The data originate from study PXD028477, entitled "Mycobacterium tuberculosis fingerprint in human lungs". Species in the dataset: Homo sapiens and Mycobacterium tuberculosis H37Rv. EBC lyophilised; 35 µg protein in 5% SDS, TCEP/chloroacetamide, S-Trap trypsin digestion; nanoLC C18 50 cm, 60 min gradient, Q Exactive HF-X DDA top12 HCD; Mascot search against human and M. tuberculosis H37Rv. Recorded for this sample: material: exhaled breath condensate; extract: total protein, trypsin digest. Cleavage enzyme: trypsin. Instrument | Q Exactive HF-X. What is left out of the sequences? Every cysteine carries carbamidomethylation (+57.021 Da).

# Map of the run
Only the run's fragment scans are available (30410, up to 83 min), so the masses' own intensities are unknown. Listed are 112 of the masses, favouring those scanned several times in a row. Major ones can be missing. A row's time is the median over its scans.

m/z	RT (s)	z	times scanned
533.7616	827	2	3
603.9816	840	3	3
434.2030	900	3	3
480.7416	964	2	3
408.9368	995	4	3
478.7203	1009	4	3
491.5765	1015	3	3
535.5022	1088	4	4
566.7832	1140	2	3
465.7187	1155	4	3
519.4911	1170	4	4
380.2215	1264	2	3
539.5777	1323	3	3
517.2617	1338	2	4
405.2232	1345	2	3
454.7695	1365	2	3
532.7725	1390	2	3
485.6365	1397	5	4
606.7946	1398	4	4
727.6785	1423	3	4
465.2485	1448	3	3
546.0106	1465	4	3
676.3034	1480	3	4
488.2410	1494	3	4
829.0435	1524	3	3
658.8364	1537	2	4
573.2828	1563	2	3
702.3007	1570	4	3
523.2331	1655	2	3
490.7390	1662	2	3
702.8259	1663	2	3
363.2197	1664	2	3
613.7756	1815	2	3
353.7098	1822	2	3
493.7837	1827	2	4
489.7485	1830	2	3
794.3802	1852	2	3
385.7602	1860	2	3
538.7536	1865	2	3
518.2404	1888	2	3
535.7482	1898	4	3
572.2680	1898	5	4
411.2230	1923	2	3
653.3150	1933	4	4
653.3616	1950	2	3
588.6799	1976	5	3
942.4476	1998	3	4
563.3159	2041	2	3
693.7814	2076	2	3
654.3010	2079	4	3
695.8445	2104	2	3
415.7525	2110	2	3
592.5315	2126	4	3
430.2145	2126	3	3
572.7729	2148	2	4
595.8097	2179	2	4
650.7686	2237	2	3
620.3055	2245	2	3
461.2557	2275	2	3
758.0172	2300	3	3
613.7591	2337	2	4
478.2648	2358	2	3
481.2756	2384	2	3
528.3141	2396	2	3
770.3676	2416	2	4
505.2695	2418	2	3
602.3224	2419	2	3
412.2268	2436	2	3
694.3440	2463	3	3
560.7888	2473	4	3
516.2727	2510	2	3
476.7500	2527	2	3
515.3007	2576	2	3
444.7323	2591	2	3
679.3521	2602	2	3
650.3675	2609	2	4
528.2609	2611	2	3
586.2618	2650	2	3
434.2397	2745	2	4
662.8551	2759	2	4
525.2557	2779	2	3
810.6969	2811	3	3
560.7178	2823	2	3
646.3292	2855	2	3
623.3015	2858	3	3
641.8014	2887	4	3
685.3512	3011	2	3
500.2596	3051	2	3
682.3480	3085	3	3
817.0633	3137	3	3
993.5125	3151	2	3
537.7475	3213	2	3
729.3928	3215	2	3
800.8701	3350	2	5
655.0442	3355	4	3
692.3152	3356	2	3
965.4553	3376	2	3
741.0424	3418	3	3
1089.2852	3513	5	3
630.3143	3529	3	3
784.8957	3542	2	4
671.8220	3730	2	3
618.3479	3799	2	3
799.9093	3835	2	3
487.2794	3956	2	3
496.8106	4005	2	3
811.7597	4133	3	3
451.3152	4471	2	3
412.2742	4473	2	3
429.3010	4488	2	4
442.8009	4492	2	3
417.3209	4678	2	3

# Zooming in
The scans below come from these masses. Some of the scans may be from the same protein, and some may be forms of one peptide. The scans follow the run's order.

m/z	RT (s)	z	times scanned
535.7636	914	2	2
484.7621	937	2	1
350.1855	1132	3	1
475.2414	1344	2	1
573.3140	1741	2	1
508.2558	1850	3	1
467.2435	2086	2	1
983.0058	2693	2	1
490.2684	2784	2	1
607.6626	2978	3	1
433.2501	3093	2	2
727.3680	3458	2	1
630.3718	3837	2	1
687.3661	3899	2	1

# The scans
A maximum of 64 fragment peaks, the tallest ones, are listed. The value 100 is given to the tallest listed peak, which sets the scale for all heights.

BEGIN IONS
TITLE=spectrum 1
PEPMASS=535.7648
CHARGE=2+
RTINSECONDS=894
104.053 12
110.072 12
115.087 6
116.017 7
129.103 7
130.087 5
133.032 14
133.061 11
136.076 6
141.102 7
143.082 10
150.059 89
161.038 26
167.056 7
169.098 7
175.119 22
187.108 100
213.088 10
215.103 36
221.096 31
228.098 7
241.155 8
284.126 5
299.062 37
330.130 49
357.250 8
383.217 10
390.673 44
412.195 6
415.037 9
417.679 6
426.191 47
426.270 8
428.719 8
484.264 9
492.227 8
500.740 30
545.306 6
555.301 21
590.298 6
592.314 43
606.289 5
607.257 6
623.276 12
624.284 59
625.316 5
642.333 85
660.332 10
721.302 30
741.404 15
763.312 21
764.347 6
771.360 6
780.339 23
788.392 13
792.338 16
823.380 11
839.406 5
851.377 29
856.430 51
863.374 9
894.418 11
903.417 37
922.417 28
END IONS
Fragment ions: {"187.108": "a2", "642.333": "y6", "856.430": "y8", "330.130": "b3", "215.103": "b2", "175.119": "y1", "555.301": "y5", "741.404": "y7", "110.072": "imm H", "383.217": "y3", "484.264": "y4", "428.719": "y8++", "839.406": "y8-NH3"}
Peptide matches:
1. DVDVSATAHR	confident, 99%

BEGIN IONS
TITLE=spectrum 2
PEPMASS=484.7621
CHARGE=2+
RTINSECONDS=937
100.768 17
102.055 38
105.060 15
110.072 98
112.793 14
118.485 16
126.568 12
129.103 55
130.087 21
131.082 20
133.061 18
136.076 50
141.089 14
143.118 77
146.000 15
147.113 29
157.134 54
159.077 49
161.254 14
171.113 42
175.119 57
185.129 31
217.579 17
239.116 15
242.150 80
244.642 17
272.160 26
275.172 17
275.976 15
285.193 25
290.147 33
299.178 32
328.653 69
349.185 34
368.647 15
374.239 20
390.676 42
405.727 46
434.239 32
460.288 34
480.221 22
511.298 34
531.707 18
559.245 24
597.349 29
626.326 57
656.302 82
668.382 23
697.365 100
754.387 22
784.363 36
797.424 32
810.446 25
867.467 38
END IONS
Fragment ions: {"697.365": "y7", "110.072": "imm H", "242.150": "internal GLA", "626.326": "y6", "129.103": "y1-H2O", "159.077": "b2", "405.727": "y8++", "867.467": "y9", "349.185": "y7++", "511.298": "y5", "434.239": "y9++", "147.113": "y1", "272.160": "b3", "810.446": "y8", "130.087": "y1-NH3", "374.239": "y4", "131.082": "a2", "275.172": "y3"}
Peptide matches:
1. TGLADHVGAK	confident, 99%

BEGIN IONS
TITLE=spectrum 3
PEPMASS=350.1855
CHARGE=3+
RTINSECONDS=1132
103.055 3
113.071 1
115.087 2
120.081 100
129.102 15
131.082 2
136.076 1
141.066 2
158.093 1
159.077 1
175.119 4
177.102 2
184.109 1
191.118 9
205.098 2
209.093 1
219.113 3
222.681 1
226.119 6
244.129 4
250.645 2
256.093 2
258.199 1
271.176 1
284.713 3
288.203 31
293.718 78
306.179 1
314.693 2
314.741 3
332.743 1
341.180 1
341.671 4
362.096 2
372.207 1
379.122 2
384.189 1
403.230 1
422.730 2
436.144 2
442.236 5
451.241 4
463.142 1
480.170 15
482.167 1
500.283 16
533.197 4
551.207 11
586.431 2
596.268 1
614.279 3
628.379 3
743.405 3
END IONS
Fragment ions: {"120.081": "imm F", "288.203": "y2", "500.283": "y4", "442.236": "y8-H2O++", "175.119": "y1", "244.129": "internal DK", "451.241": "y8++", "628.379": "y5", "743.405": "y6", "177.102": "a2", "314.693": "y5++", "205.098": "b2", "131.082": "internal GT-CO", "250.645": "y4++", "422.730": "y7++", "141.066": "internal GT-H2O", "403.230": "y3", "159.077": "internal GT", "158.093": "y1-NH3", "306.179": "y5-NH3++", "372.207": "y6++", "341.180": "internal DKP", "271.176": "y2-NH3"}
Peptide matches:
1. FGTDKPDLR	confident, 99%

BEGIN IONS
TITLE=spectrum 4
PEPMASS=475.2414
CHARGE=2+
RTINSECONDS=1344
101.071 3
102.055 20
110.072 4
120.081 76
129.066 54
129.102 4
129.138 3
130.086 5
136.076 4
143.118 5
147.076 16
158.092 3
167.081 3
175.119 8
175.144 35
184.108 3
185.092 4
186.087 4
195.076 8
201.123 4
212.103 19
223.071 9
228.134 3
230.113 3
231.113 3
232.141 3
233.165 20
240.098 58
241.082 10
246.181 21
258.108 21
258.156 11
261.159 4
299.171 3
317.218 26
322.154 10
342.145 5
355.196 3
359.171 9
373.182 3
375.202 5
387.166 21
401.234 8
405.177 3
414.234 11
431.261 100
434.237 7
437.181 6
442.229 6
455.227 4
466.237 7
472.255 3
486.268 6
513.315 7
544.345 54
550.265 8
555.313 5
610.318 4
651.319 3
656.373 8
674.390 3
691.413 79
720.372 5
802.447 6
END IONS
Fragment ions: {"212.103": "b2-H2O", "258.156": "y2-CH4SO", "322.154": "y2", "175.119": "y1", "656.373": "y6-CH4SO", "550.265": "y4", "466.237": "precursor-H2O++", "437.181": "y3", "486.268": "y4-CH4SO", "720.372": "y6", "610.318": "b6-H2O", "373.182": "y3-CH4SO", "101.071": "a1", "230.113": "b2", "158.092": "y1-NH3"}
Peptide matches:
1. QTGLLDM[Oxidation]R	fairly confident, 90%

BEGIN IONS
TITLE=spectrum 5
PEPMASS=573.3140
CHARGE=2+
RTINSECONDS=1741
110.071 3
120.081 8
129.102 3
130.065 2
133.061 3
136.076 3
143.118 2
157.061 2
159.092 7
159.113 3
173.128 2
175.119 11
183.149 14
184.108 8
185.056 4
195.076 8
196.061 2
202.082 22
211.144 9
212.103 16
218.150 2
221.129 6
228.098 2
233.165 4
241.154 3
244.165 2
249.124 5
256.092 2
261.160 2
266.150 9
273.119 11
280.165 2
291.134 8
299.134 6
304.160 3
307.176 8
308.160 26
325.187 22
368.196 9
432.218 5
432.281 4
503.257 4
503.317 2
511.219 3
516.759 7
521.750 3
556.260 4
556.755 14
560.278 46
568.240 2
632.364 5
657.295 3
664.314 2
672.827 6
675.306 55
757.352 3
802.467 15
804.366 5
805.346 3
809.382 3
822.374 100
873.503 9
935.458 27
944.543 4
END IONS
Fragment ions: {"202.082": "b2", "802.467": "y8", "273.119": "b3", "873.503": "y9", "632.364": "y6", "944.543": "y10", "185.056": "b2-NH3", "432.281": "y4", "129.102": "y1-H2O", "218.150": "y2", "256.092": "b3-NH3", "503.317": "y5"}
Peptide matches:
1. SNAAGIEATLAK	fairly confident, 90%
Probably mixed in: NPLFDGAQER/2 at m/z 573.78, with y1 175.119, b2 212.103, y2 304.160, b3 325.187, y3 432.218, y4 503.257, y5 560.278, y6 675.306, y7 822.374, y8 935.458

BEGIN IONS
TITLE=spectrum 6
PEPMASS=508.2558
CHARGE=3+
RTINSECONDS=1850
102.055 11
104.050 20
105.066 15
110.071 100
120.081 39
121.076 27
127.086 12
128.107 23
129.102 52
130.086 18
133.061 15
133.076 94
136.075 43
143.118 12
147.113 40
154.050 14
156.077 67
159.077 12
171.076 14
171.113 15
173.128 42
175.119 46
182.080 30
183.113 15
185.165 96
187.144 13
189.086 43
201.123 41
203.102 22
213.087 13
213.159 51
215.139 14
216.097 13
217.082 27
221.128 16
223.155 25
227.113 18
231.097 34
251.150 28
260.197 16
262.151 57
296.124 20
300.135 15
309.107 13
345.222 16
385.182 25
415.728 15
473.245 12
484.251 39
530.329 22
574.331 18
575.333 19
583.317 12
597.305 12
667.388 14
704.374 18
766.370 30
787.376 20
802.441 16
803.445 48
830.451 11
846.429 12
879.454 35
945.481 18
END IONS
Fragment ions: {"110.071": "imm H", "129.102": "y1-H2O", "136.075": "imm Y", "173.128": "a2", "201.123": "b2", "147.113": "y1", "120.081": "imm F", "530.329": "y6", "130.086": "y1-NH3", "945.481": "y9", "260.197": "y2", "415.728": "y8++", "183.113": "b2-H2O", "667.388": "y7", "473.245": "y9++", "597.305": "y11++", "830.451": "y8", "102.055": "imm E"}
Peptide matches:
1. VTETFDYHAAGAIK	confident, 99%

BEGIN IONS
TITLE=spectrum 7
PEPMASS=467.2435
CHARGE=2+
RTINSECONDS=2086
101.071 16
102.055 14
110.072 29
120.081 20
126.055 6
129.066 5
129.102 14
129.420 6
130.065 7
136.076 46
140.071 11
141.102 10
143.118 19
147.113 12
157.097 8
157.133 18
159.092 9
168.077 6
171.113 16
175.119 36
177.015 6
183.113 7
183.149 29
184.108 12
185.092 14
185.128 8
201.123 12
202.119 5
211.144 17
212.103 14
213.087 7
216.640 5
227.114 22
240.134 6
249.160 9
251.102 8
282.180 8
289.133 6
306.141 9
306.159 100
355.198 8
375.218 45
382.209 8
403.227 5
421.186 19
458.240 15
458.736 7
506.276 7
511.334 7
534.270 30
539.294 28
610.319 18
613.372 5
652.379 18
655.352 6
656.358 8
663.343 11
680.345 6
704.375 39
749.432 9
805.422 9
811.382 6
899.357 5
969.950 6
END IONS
Against scan 4, this peptide measures about 16.00 Da lighter. Shared peaks include scan 4's y1. Moved by the same mass: scan 4's y2 to 306.159, y3 to 421.186, y4 to 534.270, y6 to 704.375.
Fragment ions: {"306.159": "y2", "704.375": "y6", "175.119": "y1", "534.270": "y4", "421.186": "y3", "610.319": "b6-H2O", "101.071": "a1", "458.240": "precursor-H2O++", "212.103": "b2-H2O", "805.422": "y7", "382.209": "b4-H2O", "213.087": "b2-NH3", "458.736": "precursor-NH3++", "289.133": "y2-NH3", "202.119": "a2"}
Peptide matches:
1. QTGLLDMR	confident, 99%

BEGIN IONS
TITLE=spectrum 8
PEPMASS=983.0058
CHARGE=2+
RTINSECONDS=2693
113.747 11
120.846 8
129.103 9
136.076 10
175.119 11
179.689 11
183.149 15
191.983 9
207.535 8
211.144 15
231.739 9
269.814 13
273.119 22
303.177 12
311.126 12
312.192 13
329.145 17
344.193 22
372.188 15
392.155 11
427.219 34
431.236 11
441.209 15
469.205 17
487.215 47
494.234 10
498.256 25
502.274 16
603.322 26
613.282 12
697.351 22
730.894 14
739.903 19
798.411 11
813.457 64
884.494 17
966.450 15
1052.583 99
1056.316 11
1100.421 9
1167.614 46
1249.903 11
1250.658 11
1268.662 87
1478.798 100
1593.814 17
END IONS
Fragment ions: {"1478.798": "y14", "1052.583": "y10", "1268.662": "y12", "813.457": "y7", "487.215": "b6", "1167.614": "y11", "427.219": "internal DPLT", "603.322": "y5", "498.256": "internal PLTDA", "697.351": "b8", "344.193": "a5", "273.119": "b4", "739.903": "y14++", "1593.814": "y15", "329.145": "internal GGVD", "469.205": "b6-H2O", "884.494": "y8", "502.274": "y4", "372.188": "b5", "966.450": "b11-H2O", "211.144": "internal PL", "183.149": "internal PL-CO", "730.894": "y14-H2O++", "312.192": "internal PLT", "303.177": "y2", "1250.658": "y12-H2O", "175.119": "y1", "431.236": "y3"}
Peptide matches:
1. TGGGVDPLTDAPAPITAQQR	confident, 99%

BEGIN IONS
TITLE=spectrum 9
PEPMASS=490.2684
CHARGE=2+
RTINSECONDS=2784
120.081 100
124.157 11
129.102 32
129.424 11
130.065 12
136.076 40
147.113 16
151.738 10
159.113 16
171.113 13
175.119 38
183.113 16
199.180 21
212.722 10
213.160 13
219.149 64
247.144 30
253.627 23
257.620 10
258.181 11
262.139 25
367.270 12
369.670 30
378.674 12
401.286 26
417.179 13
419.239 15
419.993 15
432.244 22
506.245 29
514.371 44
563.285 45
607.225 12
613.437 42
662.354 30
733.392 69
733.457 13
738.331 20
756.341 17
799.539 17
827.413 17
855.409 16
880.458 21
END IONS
Fragment ions: {"120.081": "imm F", "733.392": "y7", "219.149": "a2", "563.285": "y5", "129.102": "y1-H2O", "247.144": "b2", "662.354": "y6", "262.139": "y2", "432.244": "y4", "880.458": "y8", "147.113": "y1", "417.179": "internal MGLD"}
Peptide matches:
1. VFAVMGLDK	confident, 99%
Probably mixed in: RHPDYSVVLLLR/3 at m/z 489.95, with y1 175.119, y3 401.286, b4 506.245, y4 514.371, y5 613.437, b6 756.341, y7 799.539, b7 855.409

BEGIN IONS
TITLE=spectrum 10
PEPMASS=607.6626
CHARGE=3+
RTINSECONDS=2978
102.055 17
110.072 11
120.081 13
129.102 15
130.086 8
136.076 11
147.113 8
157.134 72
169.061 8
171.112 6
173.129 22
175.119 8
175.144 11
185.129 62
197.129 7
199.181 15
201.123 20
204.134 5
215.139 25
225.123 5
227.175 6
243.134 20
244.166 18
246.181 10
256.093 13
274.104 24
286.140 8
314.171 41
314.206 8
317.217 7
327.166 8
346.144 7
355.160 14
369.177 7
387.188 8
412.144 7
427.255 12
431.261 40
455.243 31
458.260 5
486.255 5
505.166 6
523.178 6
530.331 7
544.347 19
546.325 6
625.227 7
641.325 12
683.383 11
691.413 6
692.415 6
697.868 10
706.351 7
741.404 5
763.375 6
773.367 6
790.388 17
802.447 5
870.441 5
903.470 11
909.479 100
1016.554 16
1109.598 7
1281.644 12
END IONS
Fragment ions: {"909.479": "y9", "157.134": "a2", "185.129": "b2", "314.171": "b3", "455.243": "y9++", "215.139": "internal LE-CO", "274.104": "internal GDT", "173.129": "internal TV-CO", "201.123": "internal TV", "243.134": "internal LE", "102.055": "imm E", "129.102": "y1-H2O", "199.181": "internal IL-CO", "256.093": "internal GDT-H2O", "427.255": "b4", "641.325": "y13++", "1281.644": "y13", "110.072": "imm H", "683.383": "y7", "697.868": "y14++", "286.140": "internal LGD", "130.086": "y1-NH3", "147.113": "y1", "387.188": "internal LGDT", "1109.598": "y11", "197.129": "internal VP", "171.112": "internal LG", "227.175": "internal IL", "546.325": "y6", "204.134": "y2", "225.123": "internal LE-H2O"}
Peptide matches:
1. ALEILGDTVPEHLASAGK	confident, 99%

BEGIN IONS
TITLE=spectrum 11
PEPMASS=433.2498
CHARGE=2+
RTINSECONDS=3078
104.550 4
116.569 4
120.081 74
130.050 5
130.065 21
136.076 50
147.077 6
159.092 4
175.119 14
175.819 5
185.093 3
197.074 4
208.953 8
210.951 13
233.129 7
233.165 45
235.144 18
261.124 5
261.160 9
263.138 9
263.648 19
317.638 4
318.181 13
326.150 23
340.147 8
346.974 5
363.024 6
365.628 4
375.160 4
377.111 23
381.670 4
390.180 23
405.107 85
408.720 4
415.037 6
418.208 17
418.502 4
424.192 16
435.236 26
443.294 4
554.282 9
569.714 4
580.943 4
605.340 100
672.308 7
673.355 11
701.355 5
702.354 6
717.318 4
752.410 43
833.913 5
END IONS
Fragment ions: {"605.340": "y5", "120.081": "imm F", "136.076": "imm Y", "233.165": "a2", "752.410": "y6", "435.236": "y3", "418.208": "y3-NH3", "175.119": "y1", "318.181": "b3", "261.160": "b2", "233.129": "internal PY-CO", "261.124": "internal PY"}
Peptide matches:
1. LFGLPYR	leaning, 70%

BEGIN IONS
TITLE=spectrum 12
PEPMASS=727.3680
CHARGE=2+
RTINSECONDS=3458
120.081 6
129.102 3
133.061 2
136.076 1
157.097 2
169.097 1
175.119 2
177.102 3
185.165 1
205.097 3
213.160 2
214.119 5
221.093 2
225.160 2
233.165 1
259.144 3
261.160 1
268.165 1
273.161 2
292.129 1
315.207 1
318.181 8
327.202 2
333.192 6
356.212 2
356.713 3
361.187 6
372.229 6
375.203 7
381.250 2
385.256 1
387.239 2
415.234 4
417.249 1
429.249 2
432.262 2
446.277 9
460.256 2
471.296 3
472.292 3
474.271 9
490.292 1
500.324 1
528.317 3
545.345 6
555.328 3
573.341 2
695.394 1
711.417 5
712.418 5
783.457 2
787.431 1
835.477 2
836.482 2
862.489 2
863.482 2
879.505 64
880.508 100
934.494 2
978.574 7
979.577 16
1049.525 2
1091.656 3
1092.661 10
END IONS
Fragment ions: {"120.081": "imm F", "472.292": "y4", "1049.525": "y9", "175.119": "y1", "934.494": "y8", "221.093": "b2", "292.129": "b3", "136.076": "imm Y", "787.431": "y7"}
Peptide matches:
1. YGALDFDTVPLSR	fairly confident, 90%
Probably mixed in: GVGFLVPAPGATPIR/2 at m/z 726.42, with b2 157.097, b3 214.119, b4 361.187, y3 385.256, b5 474.271, b6 573.341, y7 711.417, y9 879.505, y10 978.574, y11 1091.656

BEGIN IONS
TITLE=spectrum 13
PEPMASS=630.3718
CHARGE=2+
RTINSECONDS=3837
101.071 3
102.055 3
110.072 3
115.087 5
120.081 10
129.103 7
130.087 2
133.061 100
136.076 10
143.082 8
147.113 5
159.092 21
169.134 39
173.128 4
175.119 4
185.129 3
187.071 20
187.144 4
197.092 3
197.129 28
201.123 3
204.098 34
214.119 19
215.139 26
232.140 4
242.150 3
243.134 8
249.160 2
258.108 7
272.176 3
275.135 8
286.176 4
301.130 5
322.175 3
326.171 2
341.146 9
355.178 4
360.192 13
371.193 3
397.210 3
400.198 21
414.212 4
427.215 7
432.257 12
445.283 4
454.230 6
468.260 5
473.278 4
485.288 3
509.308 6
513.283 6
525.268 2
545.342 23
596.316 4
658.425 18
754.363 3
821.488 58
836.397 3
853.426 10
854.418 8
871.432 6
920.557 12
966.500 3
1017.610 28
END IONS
Fragment ions: {"821.488": "y7", "1017.610": "y9", "215.139": "a2", "545.342": "y5", "658.425": "y6", "360.192": "internal PVY", "432.257": "y4", "920.557": "y8", "136.076": "imm Y", "243.134": "b2", "509.308": "y9++", "175.119": "y1", "473.278": "internal LPVY", "232.140": "y2", "102.055": "a1", "322.175": "b3-H2O"}
Peptide matches:
1. ELPVYIISIGR	confident, 99%

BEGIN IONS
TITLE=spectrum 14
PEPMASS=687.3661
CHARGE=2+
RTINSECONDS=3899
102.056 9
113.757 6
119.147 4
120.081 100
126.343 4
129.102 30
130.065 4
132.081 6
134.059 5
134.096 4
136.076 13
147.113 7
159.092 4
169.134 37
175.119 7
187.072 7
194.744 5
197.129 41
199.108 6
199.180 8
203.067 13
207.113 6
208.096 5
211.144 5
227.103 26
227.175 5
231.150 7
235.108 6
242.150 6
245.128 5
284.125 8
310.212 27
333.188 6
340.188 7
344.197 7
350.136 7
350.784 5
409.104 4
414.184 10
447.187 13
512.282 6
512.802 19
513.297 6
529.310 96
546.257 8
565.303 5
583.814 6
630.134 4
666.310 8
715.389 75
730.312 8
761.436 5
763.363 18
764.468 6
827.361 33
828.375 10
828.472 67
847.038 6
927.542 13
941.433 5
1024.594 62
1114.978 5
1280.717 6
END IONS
Fragment ions: {"120.081": "imm F", "529.310": "y5", "715.389": "y6", "828.472": "y7", "1024.594": "y9", "197.129": "internal PV", "169.134": "internal PV-CO", "310.212": "internal PVL", "512.802": "y9++", "927.542": "y8", "447.187": "b4", "203.067": "b2", "546.257": "b5", "175.119": "y1", "350.136": "b3", "344.197": "internal FPV", "512.282": "y5-NH3", "333.188": "y3", "245.128": "internal FP", "159.092": "imm W"}
Peptide matches:
1. SDFPVLWPVGTR	confident, 99%

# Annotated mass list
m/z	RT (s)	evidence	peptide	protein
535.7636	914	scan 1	DVDVSATAHR	lysA
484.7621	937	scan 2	TGLADHVGAK	aspS
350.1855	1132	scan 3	FGTDKPDLR	aspS
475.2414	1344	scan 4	QTGLLDM[Oxidation]R	whiA
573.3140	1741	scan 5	SNAAGIEATLAK	Rv0088 (or a close relative)
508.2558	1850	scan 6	VTETFDYHAAGAIK	Rv0088 (or a close relative)
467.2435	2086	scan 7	QTGLLDMR	whiA
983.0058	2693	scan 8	TGGGVDPLTDAPAPITAQQR	aspS
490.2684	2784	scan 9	VFAVMGLDK	aspS
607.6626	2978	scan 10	ALEILGDTVPEHLASAGK	whiA
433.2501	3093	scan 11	LFGLPYR (uncertain)	Rv0088 (or a close relative), if the peptide is right
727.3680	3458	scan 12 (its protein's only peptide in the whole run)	YGALDFDTVPLSR	Rv1591 (rests on one peptide)
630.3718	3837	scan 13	ELPVYIISIGR	pheS
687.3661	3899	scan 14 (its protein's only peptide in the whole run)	SDFPVLWPVGTR	Conserved protein (O07408) (rests on one peptide)

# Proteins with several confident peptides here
- Scans 2, 3, 8 and 9: 4 peptides of Aspartate--tRNA(Asp/Asn) ligase (aspS, P9WFW3). These scans cover residues 281-289, 370-379, 502-510 and 560-579 of its 594 residues.
- Scans 4, 7 and 10: 2 peptides of Probable cell division protein WhiA (whiA, P9WF45). These scans cover residues 100-107 and 249-266 of its 327 residues.
- Scans 5 and 6: 2 peptides of Uncharacterized protein Rv0088 (Rv0088, P9WM73). These scans cover residues 176-189 and 203-214 of its 224 residues. Each could also come from a close relative. Scan 11 may belong here too.